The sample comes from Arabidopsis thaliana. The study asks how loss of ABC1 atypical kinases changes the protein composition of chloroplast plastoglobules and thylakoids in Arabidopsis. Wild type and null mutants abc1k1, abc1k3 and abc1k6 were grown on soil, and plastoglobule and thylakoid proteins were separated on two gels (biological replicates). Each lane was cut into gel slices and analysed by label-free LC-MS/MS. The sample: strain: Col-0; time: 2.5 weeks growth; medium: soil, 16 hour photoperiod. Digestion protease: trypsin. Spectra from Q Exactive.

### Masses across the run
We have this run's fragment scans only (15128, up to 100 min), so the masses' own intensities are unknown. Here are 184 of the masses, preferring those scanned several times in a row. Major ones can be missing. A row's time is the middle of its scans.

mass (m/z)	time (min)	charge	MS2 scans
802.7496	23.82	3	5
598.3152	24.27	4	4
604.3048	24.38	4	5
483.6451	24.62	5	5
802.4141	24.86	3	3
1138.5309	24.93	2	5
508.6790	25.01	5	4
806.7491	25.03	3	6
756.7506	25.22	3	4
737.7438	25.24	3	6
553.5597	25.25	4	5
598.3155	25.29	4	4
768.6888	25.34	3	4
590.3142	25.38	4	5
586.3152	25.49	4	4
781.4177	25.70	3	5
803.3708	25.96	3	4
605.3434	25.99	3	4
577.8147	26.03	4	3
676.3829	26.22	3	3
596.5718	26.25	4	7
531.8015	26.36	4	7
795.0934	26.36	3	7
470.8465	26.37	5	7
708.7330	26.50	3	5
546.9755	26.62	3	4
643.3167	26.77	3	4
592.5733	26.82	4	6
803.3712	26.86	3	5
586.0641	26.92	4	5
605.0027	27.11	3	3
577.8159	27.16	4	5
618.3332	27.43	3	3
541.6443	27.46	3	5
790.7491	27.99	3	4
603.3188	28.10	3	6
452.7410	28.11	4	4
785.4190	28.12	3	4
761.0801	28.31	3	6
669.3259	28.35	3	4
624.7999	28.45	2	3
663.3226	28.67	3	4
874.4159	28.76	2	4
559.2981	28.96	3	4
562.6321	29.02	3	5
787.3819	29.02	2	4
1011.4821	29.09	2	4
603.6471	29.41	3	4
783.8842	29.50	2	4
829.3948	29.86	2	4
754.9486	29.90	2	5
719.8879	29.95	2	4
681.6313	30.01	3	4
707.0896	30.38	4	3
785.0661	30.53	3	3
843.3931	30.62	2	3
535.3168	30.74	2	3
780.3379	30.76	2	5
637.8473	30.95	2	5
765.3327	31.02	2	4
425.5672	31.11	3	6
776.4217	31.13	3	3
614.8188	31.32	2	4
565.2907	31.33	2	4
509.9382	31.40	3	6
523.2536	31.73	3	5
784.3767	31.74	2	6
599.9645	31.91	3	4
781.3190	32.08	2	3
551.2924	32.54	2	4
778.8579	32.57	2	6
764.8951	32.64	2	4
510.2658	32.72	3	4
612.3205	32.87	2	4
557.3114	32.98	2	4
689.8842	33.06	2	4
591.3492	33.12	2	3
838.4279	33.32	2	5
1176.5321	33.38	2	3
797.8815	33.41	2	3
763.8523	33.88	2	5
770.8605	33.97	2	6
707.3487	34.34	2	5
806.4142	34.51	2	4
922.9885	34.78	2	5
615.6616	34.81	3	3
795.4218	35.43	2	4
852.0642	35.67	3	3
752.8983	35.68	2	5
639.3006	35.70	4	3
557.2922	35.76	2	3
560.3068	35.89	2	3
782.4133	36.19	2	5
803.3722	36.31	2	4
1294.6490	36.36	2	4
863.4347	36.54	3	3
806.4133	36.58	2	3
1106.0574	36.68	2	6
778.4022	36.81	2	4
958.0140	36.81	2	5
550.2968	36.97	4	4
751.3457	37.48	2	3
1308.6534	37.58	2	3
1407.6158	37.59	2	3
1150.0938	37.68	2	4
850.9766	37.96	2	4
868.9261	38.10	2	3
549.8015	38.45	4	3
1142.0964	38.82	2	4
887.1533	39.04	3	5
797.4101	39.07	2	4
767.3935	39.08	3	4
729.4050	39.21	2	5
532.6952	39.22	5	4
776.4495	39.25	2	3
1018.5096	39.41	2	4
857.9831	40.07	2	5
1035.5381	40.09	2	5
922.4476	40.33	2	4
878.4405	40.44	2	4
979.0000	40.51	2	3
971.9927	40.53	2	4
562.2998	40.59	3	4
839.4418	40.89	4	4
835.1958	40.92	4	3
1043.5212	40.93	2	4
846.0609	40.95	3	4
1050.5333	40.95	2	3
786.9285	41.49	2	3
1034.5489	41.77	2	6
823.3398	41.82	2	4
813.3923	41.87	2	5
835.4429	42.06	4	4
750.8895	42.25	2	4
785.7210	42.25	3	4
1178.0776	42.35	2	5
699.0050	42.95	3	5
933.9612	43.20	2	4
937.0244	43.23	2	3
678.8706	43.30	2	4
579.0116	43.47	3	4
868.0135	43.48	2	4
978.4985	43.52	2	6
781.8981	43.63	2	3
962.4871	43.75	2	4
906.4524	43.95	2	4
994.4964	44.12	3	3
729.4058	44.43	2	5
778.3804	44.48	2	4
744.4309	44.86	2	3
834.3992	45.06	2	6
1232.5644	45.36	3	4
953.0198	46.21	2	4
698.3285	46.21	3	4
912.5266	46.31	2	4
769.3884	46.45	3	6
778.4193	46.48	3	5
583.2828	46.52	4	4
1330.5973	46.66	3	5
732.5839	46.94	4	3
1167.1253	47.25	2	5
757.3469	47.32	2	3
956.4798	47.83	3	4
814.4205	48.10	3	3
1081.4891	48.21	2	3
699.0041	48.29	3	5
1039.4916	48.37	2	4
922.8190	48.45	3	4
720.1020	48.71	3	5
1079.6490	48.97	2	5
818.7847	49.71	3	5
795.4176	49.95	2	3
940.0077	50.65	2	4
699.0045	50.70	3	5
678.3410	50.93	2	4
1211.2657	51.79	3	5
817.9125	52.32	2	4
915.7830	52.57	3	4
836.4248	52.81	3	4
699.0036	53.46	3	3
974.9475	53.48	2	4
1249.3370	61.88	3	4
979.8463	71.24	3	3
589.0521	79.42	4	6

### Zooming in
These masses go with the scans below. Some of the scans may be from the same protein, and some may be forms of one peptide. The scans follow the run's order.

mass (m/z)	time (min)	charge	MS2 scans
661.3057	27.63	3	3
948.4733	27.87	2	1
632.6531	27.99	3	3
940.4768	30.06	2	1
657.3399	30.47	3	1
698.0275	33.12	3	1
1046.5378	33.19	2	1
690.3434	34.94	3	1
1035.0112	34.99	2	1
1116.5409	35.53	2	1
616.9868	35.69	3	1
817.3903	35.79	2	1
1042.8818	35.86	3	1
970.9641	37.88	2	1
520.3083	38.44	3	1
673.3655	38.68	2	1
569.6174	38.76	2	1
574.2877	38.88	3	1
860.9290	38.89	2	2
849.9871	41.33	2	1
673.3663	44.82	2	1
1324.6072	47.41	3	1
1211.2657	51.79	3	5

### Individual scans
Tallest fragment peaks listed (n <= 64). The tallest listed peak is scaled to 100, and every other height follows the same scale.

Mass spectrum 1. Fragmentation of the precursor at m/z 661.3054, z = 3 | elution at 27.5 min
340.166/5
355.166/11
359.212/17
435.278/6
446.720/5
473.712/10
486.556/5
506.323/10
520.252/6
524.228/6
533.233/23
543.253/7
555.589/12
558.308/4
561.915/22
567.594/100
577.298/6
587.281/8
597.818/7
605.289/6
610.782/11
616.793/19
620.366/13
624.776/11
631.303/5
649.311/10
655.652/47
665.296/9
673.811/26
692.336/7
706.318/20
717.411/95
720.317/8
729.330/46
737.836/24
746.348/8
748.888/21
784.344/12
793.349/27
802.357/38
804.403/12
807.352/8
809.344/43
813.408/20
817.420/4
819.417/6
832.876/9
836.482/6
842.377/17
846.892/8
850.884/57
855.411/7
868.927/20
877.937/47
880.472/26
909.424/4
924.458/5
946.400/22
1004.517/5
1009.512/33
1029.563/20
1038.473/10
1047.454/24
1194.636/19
Fragment ions: {"y8^2": 473.712, "y9^2": 524.228, "y5": 533.233, "y15^3": 567.594, "b11^2": 587.281, "y16^3": 605.289, "y11^2": 616.793, "y12-17^2": 665.296, "y12^2": 673.811, "y13-17^2": 729.330, "y13^2": 737.836, "y14-18^2": 793.349, "y14^2": 802.357, "b8": 807.352, "y7": 809.344, "y15-17^2": 842.377, "b16^2": 846.892, "y15^2": 850.884, "y8": 946.400, "y9": 1047.454}
Candidates:
1. [Gln->pyro-Glu]-QGLPEQNGKTHFEAGDDR: 0.99

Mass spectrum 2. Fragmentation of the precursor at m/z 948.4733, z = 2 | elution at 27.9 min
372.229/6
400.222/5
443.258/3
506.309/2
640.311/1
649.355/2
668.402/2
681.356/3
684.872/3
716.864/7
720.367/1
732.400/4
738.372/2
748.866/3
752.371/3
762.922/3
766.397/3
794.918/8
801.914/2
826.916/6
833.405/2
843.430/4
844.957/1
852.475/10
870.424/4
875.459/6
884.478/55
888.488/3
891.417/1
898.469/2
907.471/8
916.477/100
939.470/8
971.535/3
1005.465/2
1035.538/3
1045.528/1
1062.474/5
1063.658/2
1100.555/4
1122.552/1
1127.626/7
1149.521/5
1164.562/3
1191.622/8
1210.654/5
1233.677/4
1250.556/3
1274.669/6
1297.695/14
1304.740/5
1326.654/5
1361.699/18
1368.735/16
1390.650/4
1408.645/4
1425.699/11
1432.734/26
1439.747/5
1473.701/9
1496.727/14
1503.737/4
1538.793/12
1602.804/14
Fragment ions: {"a5": 372.229, "b5": 400.222, "y4": 506.309, "y6-64": 668.402, "y6": 732.400, "y13^2": 748.866, "b15^2": 752.371, "y15-64^2": 794.918, "b16^2": 801.914, "y15^2": 826.916, "y7": 888.488, "precursor-64^2": 916.477, "precursor-18^2": 939.470, "b12": 1164.562, "y11-64": 1274.669, "y12-64": 1361.699, "b14": 1390.650, "y12": 1425.699, "y13-64": 1432.734, "y13": 1496.727, "b15": 1503.737, "b16": 1602.804}
Candidates:
1. SGVGVASM[Dioxidation]GVMRPELVM[Oxidation]K: 0.30
2. SGVGVASMGVM[Dioxidation]RPELVM[Oxidation]K: 0.10
The fragments leave the site open.

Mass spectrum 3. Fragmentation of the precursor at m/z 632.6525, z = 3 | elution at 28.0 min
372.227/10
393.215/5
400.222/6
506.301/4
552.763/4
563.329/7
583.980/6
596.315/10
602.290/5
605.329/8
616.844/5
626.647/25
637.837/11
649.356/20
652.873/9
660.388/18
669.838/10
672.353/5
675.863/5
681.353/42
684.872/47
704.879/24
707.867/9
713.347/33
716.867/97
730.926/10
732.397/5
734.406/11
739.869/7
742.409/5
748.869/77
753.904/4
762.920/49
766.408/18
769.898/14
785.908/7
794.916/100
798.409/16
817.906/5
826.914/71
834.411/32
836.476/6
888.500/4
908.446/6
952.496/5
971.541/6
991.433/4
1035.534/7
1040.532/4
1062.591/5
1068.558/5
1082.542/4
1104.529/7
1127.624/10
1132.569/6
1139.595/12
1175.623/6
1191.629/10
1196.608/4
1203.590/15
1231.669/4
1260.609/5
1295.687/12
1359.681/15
Fragment ions: {"a5": 372.227, "y3": 393.215, "b5": 400.222, "y4": 506.301, "precursor-18^3": 626.647, "y11-64^2": 637.837, "y11^2": 669.838, "y12-64^2": 681.353, "y12^2": 713.347, "y13-64^2": 716.867, "y6": 732.397, "y13-18^2": 739.869, "y13^2": 748.869, "y14-64^2": 766.408, "y15-64^2": 794.916, "y14^2": 798.409, "y15-18^2": 817.906, "y15^2": 826.914, "y7": 888.500, "y10": 1175.623}
Candidates:
1. SGVGVASM[Dioxidation]GVMRPELVM[Oxidation]K: 0.80
2. SGVGVASMGVM[Dioxidation]RPELVM[Oxidation]K: 0.10
The fragments leave the site open.

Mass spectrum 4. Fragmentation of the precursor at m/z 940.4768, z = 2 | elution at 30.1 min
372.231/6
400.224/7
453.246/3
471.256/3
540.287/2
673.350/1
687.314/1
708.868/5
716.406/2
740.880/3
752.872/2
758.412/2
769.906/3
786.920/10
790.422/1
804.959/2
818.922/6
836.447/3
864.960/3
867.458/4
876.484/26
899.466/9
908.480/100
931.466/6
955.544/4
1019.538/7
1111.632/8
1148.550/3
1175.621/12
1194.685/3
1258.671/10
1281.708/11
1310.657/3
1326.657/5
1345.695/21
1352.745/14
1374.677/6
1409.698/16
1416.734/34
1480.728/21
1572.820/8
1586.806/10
Fragment ions: {"b5": 400.224, "b6-18": 453.246, "b6": 471.256, "b7-18": 540.287, "b8-18": 687.314, "y13-64^2": 708.868, "y13^2": 740.880, "y15-64^2": 786.920, "y15^2": 818.922, "precursor-64^2": 908.480, "precursor-18^2": 931.466, "y8-64": 955.544, "y8": 1019.538, "y10-64": 1111.632, "b12": 1148.550, "y10": 1175.621, "y11-64": 1258.671, "b14-64": 1310.657, "y12-64": 1345.695, "b14": 1374.677, "y12": 1409.698, "y13-64": 1416.734, "y13": 1480.728, "y15-64": 1572.820, "b16": 1586.806}
Candidates:
1. SGVGVASM[Oxidation]GVMRPELVM[Oxidation]K: 0.85

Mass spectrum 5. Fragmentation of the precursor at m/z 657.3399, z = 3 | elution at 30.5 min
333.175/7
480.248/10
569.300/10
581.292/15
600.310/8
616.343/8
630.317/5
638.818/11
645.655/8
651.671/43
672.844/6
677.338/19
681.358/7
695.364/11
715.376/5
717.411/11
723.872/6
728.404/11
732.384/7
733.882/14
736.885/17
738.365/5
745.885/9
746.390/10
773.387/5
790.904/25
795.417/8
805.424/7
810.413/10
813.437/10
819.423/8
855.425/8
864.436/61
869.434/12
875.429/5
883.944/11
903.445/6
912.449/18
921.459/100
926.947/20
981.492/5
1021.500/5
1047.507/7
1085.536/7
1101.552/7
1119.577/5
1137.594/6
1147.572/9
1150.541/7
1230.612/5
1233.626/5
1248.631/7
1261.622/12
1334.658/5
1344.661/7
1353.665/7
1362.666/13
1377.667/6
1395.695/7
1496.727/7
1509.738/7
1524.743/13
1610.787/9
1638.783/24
Fragment ions: {"y3": 333.175, "y4": 480.248, "y10^2": 569.300, "y5": 581.292, "b5-17": 600.310, "b11^2": 638.818, "precursor-17^3": 651.671, "y12^2": 677.338, "b12^2": 695.364, "y13^2": 733.882, "b13-18^2": 736.885, "b13^2": 745.885, "b13^2 isotope": 746.390, "y14^2": 790.904, "y7": 795.417, "b14-18^2": 810.413, "b14^2": 819.423, "y15-18^2": 855.425, "y15^2": 864.436, "b15-17^2": 875.429, "b15^2": 883.944, "b16-18^2": 903.445, "b16^2": 912.449, "y16^2": 921.459, "y9": 981.492, "y10-18": 1119.577, "y10": 1137.594, "y12": 1353.665}
Candidates:
1. KNFNITDRGETITFEGK: 0.99

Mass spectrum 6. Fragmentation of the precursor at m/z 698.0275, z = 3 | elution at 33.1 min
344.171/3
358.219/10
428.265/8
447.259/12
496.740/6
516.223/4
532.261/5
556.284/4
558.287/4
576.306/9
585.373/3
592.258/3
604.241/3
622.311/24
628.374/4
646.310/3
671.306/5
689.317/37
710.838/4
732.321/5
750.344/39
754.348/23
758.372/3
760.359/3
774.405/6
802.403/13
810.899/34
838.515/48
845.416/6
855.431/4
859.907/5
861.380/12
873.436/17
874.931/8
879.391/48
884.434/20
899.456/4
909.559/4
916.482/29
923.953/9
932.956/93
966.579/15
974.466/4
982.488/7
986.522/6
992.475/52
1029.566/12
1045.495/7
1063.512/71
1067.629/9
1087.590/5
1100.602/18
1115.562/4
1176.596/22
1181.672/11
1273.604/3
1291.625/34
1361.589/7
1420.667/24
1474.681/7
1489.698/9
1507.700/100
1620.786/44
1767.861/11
Fragment ions: {"y4": 447.259, "y8^2": 496.740, "y9^2": 532.261, "y5-18": 558.287, "y5": 576.306, "b5": 585.373, "y16^3": 622.311, "y11^2": 646.310, "int. PFISED": 689.317, "y12^2": 710.838, "y6": 750.344, "y13^2": 754.348, "y14^2": 810.899, "y7-18": 861.380, "y7": 879.391, "y15^2": 884.434, "b8-17": 899.456, "b8": 916.482, "y16-18^2": 923.953, "y16^2": 932.956, "y8-18": 974.466, "y17^2": 982.488, "y8": 992.475, "b9": 1029.566, "y9-18": 1045.495, "y9": 1063.512, "b10": 1100.602, "y10": 1176.596, "y11-18": 1273.604, "y11": 1291.625, "y12": 1420.667, "y13-18": 1489.698, "y13": 1507.700, "y14": 1620.786, "y15": 1767.861}
Candidates:
1. KVPFISEDIALEC[Propionamide]EGKDK: 0.90

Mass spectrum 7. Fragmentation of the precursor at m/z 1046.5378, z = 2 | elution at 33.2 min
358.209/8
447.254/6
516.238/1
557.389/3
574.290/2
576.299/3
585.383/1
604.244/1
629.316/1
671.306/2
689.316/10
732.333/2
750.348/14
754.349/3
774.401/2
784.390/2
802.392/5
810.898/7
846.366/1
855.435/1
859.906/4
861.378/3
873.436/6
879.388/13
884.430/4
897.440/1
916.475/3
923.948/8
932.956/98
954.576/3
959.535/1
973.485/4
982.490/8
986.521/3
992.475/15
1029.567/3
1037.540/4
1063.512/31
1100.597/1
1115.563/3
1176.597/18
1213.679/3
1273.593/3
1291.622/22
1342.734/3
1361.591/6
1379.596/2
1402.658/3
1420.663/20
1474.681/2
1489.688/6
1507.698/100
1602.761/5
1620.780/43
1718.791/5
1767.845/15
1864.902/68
Same neutral mass as scan 6, at another charge and at about the same time. Shared peaks include that scan's y13, y13^2, y14, y14^2, y15, y15^2, y16^2 and y17^2.
Fragment ions: {"y4": 447.254, "int. PFISE": 574.290, "y5": 576.299, "b5": 585.383, "int. PFISED": 689.316, "y6-18": 732.333, "y6": 750.348, "y13^2": 754.349, "y14^2": 810.898, "y7-18": 861.378, "y7": 879.388, "y15^2": 884.430, "b8": 916.475, "y16-18^2": 923.948, "y16^2": 932.956, "b17^2": 973.485, "y17^2": 982.490, "y8": 992.475, "b9": 1029.567, "precursor-18^2": 1037.540, "y9": 1063.512, "b10": 1100.597, "y10": 1176.597, "b11": 1213.679, "y11": 1291.622, "b12": 1342.734, "y12-18": 1402.658, "y12": 1420.663, "y13-18": 1489.688, "y13": 1507.698, "y14-18": 1602.761, "y14": 1620.780, "y15": 1767.845, "y16": 1864.902}
Candidates:
1. KVPFISEDIALEC[Propionamide]EGKDK: 0.90

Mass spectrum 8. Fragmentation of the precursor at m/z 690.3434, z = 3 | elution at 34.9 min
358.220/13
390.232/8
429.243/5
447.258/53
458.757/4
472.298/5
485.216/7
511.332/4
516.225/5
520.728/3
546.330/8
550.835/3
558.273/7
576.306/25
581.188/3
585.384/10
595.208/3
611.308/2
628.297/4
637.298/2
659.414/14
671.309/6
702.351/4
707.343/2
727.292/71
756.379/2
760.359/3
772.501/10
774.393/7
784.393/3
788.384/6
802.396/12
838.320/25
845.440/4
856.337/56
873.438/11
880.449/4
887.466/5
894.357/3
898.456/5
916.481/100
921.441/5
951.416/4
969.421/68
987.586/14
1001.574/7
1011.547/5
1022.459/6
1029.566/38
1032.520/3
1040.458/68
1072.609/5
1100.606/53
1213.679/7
Against scan 6, the neutral mass is about 23.05 Da lighter. Recurring here: scan 6's b5, b8, b9, b10, y4 and y5. Moved by the same mass, divided by the ion's charge: scan 6's y6 to 727.292, y7 to 856.337, y8 to 969.421, y8^2 to 485.216, y9 to 1040.458.
Fragment ions: {"y3": 390.232, "y4-18": 429.243, "y4": 447.258, "b4": 472.298, "y8^2": 485.216, "y9^2": 520.728, "y5": 576.306, "b5": 585.384, "y6": 727.292, "y7-18": 838.320, "y7": 856.337, "b8-18": 898.456, "b8": 916.481, "y16^2": 921.441, "y8-18": 951.416, "y8": 969.421, "a9": 1001.574, "b9-18": 1011.547, "y9-18": 1022.459, "b9": 1029.566, "y9": 1040.458, "a10": 1072.609, "b10": 1100.606, "b11": 1213.679}
Candidates:
1. KVPFISEDIALEC[Trioxidation]EGKDK: 0.90

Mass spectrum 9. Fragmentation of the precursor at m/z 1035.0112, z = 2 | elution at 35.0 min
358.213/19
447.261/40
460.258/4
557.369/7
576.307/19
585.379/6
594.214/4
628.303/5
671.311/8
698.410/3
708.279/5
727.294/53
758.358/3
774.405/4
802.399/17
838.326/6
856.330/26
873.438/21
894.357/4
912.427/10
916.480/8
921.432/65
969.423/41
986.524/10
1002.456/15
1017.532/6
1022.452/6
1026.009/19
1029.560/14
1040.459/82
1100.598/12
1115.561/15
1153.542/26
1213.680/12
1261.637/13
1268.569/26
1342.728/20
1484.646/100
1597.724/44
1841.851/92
Same neutral mass as scan 8, in a different charge state and at about the same time. Shared peaks include scan 8's b11, y4, y5, y6, y7, y8, y9 and y16^2.
Fragment ions: {"int. PFI": 358.213, "y4": 447.261, "y5": 576.307, "b5": 585.379, "y6": 727.294, "y7-18": 838.326, "y7": 856.330, "y16-18^2": 912.427, "b8": 916.480, "y16^2": 921.432, "y8": 969.423, "y9-18": 1022.452, "precursor-18^2": 1026.009, "b9": 1029.560, "y9": 1040.459, "b10": 1100.598, "y10": 1153.542, "b11": 1213.680, "y11": 1268.569, "b12": 1342.728, "y13": 1484.646, "y14": 1597.724, "y16": 1841.851}
Candidates:
1. KVPFISEDIALEC[Trioxidation]EGKDK: 0.90

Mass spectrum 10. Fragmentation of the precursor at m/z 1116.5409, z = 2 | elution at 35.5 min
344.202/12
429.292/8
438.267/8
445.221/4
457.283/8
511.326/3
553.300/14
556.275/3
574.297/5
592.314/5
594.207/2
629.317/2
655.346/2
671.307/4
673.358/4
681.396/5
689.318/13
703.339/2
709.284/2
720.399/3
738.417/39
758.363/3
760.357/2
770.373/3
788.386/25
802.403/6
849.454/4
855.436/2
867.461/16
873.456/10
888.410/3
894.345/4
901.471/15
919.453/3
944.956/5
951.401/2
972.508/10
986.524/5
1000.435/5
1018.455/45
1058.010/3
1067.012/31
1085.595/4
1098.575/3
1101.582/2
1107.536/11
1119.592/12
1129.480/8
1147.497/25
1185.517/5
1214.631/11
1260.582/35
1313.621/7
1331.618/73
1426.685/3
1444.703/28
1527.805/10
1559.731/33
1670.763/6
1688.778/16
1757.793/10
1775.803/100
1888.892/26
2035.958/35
Fragment ions: {"b3": 344.202, "b4": 457.283, "y4": 553.300, "b6-18": 655.346, "b6": 673.358, "y5": 681.396, "int. PFISED": 689.318, "y6": 738.417, "b7-18": 770.373, "b7": 788.386, "y7-18": 849.454, "y7": 867.461, "y15^2": 888.410, "b8": 901.471, "y16^2": 944.956, "b9": 972.508, "y8-18": 1000.435, "y8": 1018.455, "y18-18^2": 1058.010, "y18^2": 1067.012, "b10": 1085.595, "precursor-18^2": 1107.536, "y9-18": 1129.480, "y9": 1147.497, "b11": 1214.631, "y10": 1260.582, "y11-18": 1313.621, "y11": 1331.618, "y12-18": 1426.685, "y12": 1444.703, "y13": 1559.731, "y14-18": 1670.763, "y14": 1688.778, "y15-18": 1757.793, "y15": 1775.803, "y16": 1888.892, "y17": 2035.958}
Candidates:
1. VPFISEDIALEC[Trioxidation]EGKDKYK: 0.90

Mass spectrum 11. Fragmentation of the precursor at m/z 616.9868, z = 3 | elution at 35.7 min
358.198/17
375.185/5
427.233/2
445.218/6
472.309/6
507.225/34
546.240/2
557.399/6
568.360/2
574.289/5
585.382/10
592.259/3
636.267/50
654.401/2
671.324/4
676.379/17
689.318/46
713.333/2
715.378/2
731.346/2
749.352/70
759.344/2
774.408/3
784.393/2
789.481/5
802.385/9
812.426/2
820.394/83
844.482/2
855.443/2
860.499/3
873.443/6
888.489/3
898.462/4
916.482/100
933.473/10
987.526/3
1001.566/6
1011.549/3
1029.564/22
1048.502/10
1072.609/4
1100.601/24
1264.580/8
Fragment ions: {"y6^2": 375.185, "y4": 507.225, "y15^3": 574.289, "b5": 585.382, "y5": 636.267, "b6-18": 654.401, "int. PFISED": 689.318, "y6-18": 731.346, "y6": 749.352, "y7-18": 802.385, "y7": 820.394, "a8": 888.489, "b8-18": 898.462, "b8": 916.482, "y8": 933.473, "a9": 1001.566, "b9-18": 1011.549, "b9": 1029.564, "y9": 1048.502, "a10": 1072.609, "b10": 1100.601, "y11": 1264.580}
Candidates:
1. KVPFISEDIALEC[Carbamidomethyl]E[Methyl]GK: 0.35

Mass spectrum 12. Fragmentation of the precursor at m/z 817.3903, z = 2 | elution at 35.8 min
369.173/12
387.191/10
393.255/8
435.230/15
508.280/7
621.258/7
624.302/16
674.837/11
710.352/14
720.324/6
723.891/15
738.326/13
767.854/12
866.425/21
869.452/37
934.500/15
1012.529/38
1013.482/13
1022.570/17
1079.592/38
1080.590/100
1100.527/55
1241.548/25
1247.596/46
Fragment ions: {"b4-18": 369.173, "b4": 387.191, "y3": 393.255, "y4": 508.280, "b11^2": 621.258, "y10^2": 624.302, "y11^2": 674.837, "y12^2": 710.352, "y6-18": 720.324, "y6": 738.326, "y13^2": 767.854, "y7": 866.425, "y8": 1013.482, "y9": 1100.527, "b11": 1241.548, "y10": 1247.596}
Candidates:
1. VDATFSFKDDDFVK: 0.99

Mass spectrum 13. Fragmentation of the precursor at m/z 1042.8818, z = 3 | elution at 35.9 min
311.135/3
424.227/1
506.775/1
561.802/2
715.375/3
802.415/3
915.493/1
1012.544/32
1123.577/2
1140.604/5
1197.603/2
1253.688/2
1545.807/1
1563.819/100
Fragment ions: {"b14-18": 1545.807, "b14": 1563.819}
Candidates:
1. QFSAEEISSMVLIKM[Oxidation]REIAEAFLGSPVK: 0.35
2. QFSAEEISSM[Oxidation]VLIKMREIAEAFLGSPVK: 0.25
The fragments leave the site open.

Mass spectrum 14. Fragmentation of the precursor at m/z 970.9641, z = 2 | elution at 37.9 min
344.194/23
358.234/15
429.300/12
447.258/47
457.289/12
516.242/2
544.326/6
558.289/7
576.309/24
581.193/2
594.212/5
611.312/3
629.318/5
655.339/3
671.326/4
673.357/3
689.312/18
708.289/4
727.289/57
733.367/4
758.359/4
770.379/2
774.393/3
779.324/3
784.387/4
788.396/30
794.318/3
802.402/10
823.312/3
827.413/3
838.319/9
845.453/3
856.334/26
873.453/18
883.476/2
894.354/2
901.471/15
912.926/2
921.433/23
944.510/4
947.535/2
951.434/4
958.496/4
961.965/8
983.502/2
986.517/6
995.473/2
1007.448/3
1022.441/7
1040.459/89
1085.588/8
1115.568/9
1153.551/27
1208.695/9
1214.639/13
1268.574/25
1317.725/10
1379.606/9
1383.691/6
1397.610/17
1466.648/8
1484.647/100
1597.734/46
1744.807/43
Compared with scan 9, this peptide measures about 128.09 Da lighter. Shared peaks include scan 9's y6, y7, y9, y10, y11, y13, y14 and y16^2. Shifted by that mass: that scan's b5 to 457.289 (b4 here), b8 to 788.396 (b7 here), b9 to 901.471 (b8 here), b11 to 1085.588 (b10 here), b12 to 1214.639 (b11 here).
Fragment ions: {"b3": 344.194, "y4": 447.258, "b4": 457.289, "y5-18": 558.289, "y5": 576.309, "b6-18": 655.339, "b6": 673.357, "y6": 727.289, "b7-18": 770.379, "b7": 788.396, "y7-18": 838.319, "y7": 856.334, "b8": 901.471, "y16-17^2": 912.926, "y16^2": 921.433, "precursor-18^2": 961.965, "y9-18": 1022.441, "y9": 1040.459, "b10": 1085.588, "y10": 1153.551, "b11": 1214.639, "y11": 1268.574, "y12-18": 1379.606, "y12": 1397.610, "y13-18": 1466.648, "y13": 1484.647, "y14": 1597.734, "y15": 1744.807}
Candidates:
1. VPFISEDIALEC[Trioxidation]EGKDK: 0.90

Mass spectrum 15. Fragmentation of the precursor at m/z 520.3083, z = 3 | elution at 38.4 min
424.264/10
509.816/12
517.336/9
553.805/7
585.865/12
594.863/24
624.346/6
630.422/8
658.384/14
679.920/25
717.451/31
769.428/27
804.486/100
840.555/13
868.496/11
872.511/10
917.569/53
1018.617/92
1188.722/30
Fragment ions: {"y9^2": 509.816, "y4": 517.336, "y11-18^2": 585.865, "y11^2": 594.863, "y5": 630.422, "y13^2": 679.920, "y6": 717.451, "y7": 804.486, "y8": 917.569, "y9": 1018.617, "y11": 1188.722}
Candidates:
1. AEGLGLTLSSLEKLK: 0.99

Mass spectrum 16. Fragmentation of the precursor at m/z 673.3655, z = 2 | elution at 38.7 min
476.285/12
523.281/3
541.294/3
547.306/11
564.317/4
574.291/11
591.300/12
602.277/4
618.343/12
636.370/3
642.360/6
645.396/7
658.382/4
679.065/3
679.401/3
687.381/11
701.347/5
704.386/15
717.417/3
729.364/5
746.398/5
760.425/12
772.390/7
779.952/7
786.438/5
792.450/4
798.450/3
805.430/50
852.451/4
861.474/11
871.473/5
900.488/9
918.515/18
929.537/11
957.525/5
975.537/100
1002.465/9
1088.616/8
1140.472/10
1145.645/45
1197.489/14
Compared with scan 15, the neutral mass is about 213.19 Da lighter. Shifted by that mass: scan 15's y7 to 591.300 (y5 here), y8 to 704.386 (y6 here), y9 to 805.430 (y7 here), y11 to 975.537 (y9 here).
Fragment ions: {"b6": 541.294, "y11-18^2": 564.317, "y5": 591.300, "y6": 704.386, "y7": 805.430, "b9-18": 852.451, "y8": 918.515, "y9-18": 957.525, "y9": 975.537, "y10": 1088.616, "y11": 1145.645}
Candidates:
1. AEGLGLTLS[Formyl]SLEK: 0.60
2. AEGLGLTLSS[Formyl]LEK: 0.30
The fragments leave the site open.

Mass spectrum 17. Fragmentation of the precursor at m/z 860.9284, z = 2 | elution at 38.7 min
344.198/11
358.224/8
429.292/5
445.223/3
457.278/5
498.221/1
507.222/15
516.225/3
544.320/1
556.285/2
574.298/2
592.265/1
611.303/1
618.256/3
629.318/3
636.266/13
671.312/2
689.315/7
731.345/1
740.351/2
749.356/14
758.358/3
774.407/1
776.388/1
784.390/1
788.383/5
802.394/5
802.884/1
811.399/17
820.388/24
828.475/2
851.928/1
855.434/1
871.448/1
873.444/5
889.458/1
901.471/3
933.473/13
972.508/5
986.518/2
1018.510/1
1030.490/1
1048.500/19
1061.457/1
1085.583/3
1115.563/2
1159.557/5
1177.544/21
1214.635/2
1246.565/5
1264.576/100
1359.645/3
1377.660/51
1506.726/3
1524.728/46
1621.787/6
Against scan 14, the neutral mass is about 220.07 Da lighter. Shared peaks include that scan's b3, b4, b7, b8, b10 and b11. Moved by the same mass: that scan's y6 to 507.222 (y4 here), y7 to 636.266 (y5 here), y9 to 820.388 (y7 here), y10 to 933.473 (y8 here), y11 to 1048.500 (y9 here).
Fragment ions: {"b3": 344.198, "b4": 457.278, "y4": 507.222, "b5": 544.320, "y5-18": 618.256, "y5": 636.266, "int. PFISED": 689.315, "y6-18": 731.345, "y6": 749.356, "b7": 788.383, "y14-18^2": 802.394, "y14-17^2": 802.884, "y14^2": 811.399, "y7": 820.388, "precursor-18^2": 851.928, "b8": 901.471, "y8": 933.473, "b9": 972.508, "y9-18": 1030.490, "y9": 1048.500, "b10": 1085.583, "y10": 1177.544, "b11": 1214.635, "y11-18": 1246.565, "y11": 1264.576, "y12-18": 1359.645, "y12": 1377.660, "y13-18": 1506.726, "y13": 1524.728, "y14": 1621.787}
Candidates:
1. VPFISEDIALEC[Carbamidomethyl]E[Methyl]GK: 0.85

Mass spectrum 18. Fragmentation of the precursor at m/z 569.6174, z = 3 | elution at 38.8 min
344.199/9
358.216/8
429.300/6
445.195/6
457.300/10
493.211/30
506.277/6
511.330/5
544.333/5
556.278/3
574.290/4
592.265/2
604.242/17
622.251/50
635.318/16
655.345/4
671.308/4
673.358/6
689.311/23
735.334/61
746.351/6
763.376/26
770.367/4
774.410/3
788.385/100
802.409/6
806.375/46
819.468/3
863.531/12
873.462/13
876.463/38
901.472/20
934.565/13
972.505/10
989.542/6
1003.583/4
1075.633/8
Relative to scan 17, this peptide measures about 14.01 Da lighter. The peaks in common include that scan's b3, b7, b8 and b9. Moved by the same mass: scan 17's y4 to 493.211, y5 to 622.251, y6 to 735.334, y7 to 806.375.
Fragment ions: {"b3": 344.199, "int. PFI": 358.216, "int. ISED": 445.195, "y4": 493.211, "int. PFISE": 574.290, "y5-18": 604.242, "y5": 622.251, "b6-18": 655.345, "b6": 673.358, "y6": 735.334, "b7-18": 770.367, "b7": 788.385, "y7": 806.375, "b8": 901.472, "b9": 972.505}
Candidates:
1. VPFISEDIALEC[Carbamidomethyl]EGK: 0.99

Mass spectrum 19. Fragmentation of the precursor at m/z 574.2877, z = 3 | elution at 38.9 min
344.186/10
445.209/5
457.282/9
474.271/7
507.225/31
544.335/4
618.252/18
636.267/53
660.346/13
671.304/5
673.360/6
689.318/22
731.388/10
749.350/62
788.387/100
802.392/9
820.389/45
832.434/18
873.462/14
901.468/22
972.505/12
Same neutral mass as scan 17, in a different charge state and at about the same time. Recurring here: scan 17's b4, b7, b8, b9, y4, y5, y6 and y7.
Fragment ions: {"b4": 457.282, "y4": 507.225, "y5-18": 618.252, "y5": 636.267, "b6": 673.360, "int. PFISED": 689.318, "y6": 749.350, "b7": 788.387, "y7": 820.389, "b8": 901.468, "b9": 972.505}
Candidates:
1. VPFISEDIALEC[Carbamidomethyl]E[Methyl]GK: 0.80

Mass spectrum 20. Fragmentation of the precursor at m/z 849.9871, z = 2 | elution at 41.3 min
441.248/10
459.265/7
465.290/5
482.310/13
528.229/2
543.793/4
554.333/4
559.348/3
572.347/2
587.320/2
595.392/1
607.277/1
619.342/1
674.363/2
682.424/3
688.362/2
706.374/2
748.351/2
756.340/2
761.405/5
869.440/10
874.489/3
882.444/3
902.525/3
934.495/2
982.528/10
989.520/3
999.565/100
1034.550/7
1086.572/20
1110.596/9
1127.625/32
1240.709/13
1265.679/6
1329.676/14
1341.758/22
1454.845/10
Fragment ions: {"b4": 459.265, "y4": 482.310, "b5": 572.347, "y5": 595.392, "y6": 682.424, "y9": 999.565, "b10-18": 1086.572, "y10-17": 1110.596, "y10": 1127.625, "y11": 1240.709, "y12": 1341.758, "y13": 1454.845}
Candidates:
1. MIITLQPGYSIPPLR: 0.99

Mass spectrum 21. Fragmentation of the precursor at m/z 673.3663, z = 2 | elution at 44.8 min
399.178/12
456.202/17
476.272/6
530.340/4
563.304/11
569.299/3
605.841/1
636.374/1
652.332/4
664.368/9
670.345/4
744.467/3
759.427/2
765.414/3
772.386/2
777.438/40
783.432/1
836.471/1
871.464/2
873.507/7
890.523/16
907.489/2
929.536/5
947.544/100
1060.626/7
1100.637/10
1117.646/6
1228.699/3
Fragment ions: {"y4": 476.272, "y5": 563.304, "b6": 569.299, "b7-18": 652.332, "precursor-18^2": 664.368, "b7": 670.345, "y7-18": 759.427, "b8-18": 765.414, "y7": 777.438, "b8": 783.432, "y8-17": 873.507, "y8": 890.523, "y9-18": 929.536, "y9": 947.544, "y10": 1060.626, "y11-17": 1100.637, "y11": 1117.646, "y12-18": 1228.699}
Candidates:
1. [Formyl]-AEGLGLTLSSLEK: 0.90

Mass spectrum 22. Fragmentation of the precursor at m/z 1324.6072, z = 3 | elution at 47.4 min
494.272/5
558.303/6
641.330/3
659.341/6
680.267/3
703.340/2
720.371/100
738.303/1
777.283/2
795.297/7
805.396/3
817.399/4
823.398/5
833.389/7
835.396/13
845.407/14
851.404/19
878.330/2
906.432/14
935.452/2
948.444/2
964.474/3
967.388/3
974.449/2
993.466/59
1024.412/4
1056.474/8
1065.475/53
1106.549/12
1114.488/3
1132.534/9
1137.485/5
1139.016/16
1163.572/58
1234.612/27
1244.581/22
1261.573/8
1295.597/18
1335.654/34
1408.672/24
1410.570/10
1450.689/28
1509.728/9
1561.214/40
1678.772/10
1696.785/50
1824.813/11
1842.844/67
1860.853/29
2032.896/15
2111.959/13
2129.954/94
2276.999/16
Fragment ions: {"y4": 494.272, "int. PPSYLT": 659.341, "int. PGDYGW[Trp->Kynurenin]": 680.267, "y6-17": 703.340, "y6": 720.371, "a8": 823.398, "b8-18": 833.389, "y7": 835.396, "b8": 851.404, "y8": 906.432, "b9": 948.444, "y9": 993.466, "y20-18^2": 1056.474, "y20^2": 1065.475, "y10": 1106.549, "b11": 1132.534, "y21^2": 1139.016, "y11": 1163.572, "y12": 1234.612, "b12": 1295.597, "y13": 1335.654, "b13": 1408.672, "y14": 1450.689, "b14": 1509.728, "y29^2": 1561.214, "b17": 1842.844, "y17": 1860.853, "y19": 2032.896, "b20": 2111.959, "y20": 2129.954, "y21": 2276.999}
Candidates:
1. YLGPFSGEPPSYLTGEFPGDYGW[Trp->Kynurenin]DTAGLSADPETFAR: 0.85

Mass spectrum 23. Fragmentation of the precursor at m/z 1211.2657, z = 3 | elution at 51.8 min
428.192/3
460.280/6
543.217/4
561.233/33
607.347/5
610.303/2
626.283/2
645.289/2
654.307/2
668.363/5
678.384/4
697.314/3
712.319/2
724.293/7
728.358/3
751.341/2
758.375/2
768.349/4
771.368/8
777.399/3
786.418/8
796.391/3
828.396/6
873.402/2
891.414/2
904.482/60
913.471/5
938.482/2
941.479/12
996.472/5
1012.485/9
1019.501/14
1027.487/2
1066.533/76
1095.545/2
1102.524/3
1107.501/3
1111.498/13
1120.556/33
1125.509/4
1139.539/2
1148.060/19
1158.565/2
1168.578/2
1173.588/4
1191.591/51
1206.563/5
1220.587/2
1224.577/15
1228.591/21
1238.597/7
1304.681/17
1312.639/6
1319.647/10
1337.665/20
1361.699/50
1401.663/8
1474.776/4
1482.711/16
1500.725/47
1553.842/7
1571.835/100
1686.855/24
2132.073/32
Fragment ions: {"y4": 460.280, "int. PGGSFD": 561.233, "y5": 607.347, "int. PEAFAE": 645.289, "y6": 678.384, "y15^2": 786.418, "b9": 796.391, "y8": 904.482, "b11": 996.472, "y9": 1019.501, "y21^2": 1066.533, "b12": 1111.498, "y10": 1120.556, "y22-17^2": 1139.539, "y22^2": 1148.060, "y11-18": 1173.588, "y11": 1191.591, "b13-18": 1206.563, "b13": 1224.577, "y12": 1304.681, "b14-18": 1319.647, "b14": 1337.665, "y13": 1361.699, "y14": 1474.776, "b15-18": 1482.711, "b15": 1500.725, "y15-18": 1553.842, "y15": 1571.835, "y16": 1686.855, "y21": 2132.073}
Candidates:
1. VAGDGPLGEAEDLLYPGGSFDPLGLATDPEAFAELK: 0.99

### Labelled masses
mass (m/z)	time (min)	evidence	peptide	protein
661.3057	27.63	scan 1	[Gln->pyro-Glu]-QGLPEQNGKTHFEAGDDR	PSAG
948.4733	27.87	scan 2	SGVGVASM[Dioxidation]GVMRPELVM[Oxidation]K (only a guess)	VHA-c2 (or a close relative), if the peptide is right
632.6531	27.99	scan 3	SGVGVASM[Dioxidation]GVMRPELVM[Oxidation]K (site uncertain)	VHA-c2 (or a close relative)
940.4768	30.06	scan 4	SGVGVASM[Oxidation]GVMRPELVM[Oxidation]K	VHA-c2 (or a close relative)
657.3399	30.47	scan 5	KNFNITDRGETITFEGK	CCB1
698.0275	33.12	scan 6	KVPFISEDIALEC[Propionamide]EGKDK	PSAN
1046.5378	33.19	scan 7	KVPFISEDIALEC[Propionamide]EGKDK	PSAN
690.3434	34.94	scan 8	KVPFISEDIALEC[Trioxidation]EGKDK	PSAN
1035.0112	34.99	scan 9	KVPFISEDIALEC[Trioxidation]EGKDK	PSAN
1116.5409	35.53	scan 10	VPFISEDIALEC[Trioxidation]EGKDKYK	PSAN
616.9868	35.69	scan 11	KVPFISEDIALEC[Carbamidomethyl]E[Methyl]GK (only a guess)	PSAN, if the peptide is right
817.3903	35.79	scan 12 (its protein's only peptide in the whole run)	VDATFSFKDDDFVK	SCP2 (rests on one peptide)
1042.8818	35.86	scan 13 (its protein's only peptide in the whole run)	QFSAEEISSMVLIKM[Oxidation]REIAEAFLGSPVK (only a guess)	HSP70-4, if the peptide is right (rests on one peptide)
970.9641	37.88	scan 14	VPFISEDIALEC[Trioxidation]EGKDK	PSAN
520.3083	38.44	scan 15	AEGLGLTLSSLEKLK	RIQ2
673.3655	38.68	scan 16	AEGLGLTLS[Formyl]SLEK (site uncertain)	RIQ2
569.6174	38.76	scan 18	VPFISEDIALEC[Carbamidomethyl]EGK	PSAN
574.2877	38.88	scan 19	VPFISEDIALEC[Carbamidomethyl]E[Methyl]GK (uncertain)	PSAN, if the peptide is right
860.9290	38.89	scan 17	VPFISEDIALEC[Carbamidomethyl]E[Methyl]GK	PSAN
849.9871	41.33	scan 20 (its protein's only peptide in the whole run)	MIITLQPGYSIPPLR	rpl23-A (rests on one peptide)
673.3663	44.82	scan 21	[Formyl]-AEGLGLTLSSLEK	RIQ2
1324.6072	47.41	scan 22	YLGPFSGEPPSYLTGEFPGDYGW[Trp->Kynurenin]DTAGLSADPETFAR	a variant or close relative of LHCB1.1
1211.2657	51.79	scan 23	VAGDGPLGEAEDLLYPGGSFDPLGLATDPEAFAELK	LHCB1.1 (or a close relative)

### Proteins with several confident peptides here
- Scans 6, 7, 8, 9, 10, 14, 17 and 18: 4 peptides of Photosystem I reaction center subunit N, chloroplastic (PSAN, P49107). These scans cover residues 143-162 of its 171 residues. Scans 11 and 19 may belong here too.
- Scans 15, 16 and 21: 2 peptides of Transmembrane protein, putative (DUF1118) (RIQ2, Q94F10). These scans cover residues 102-116 of its 198 residues.
- Scans 22 and 23: 2 peptides of Chlorophyll a-b binding protein 2, chloroplastic (LHCB1.1, P0CJ48) or of its close relatives.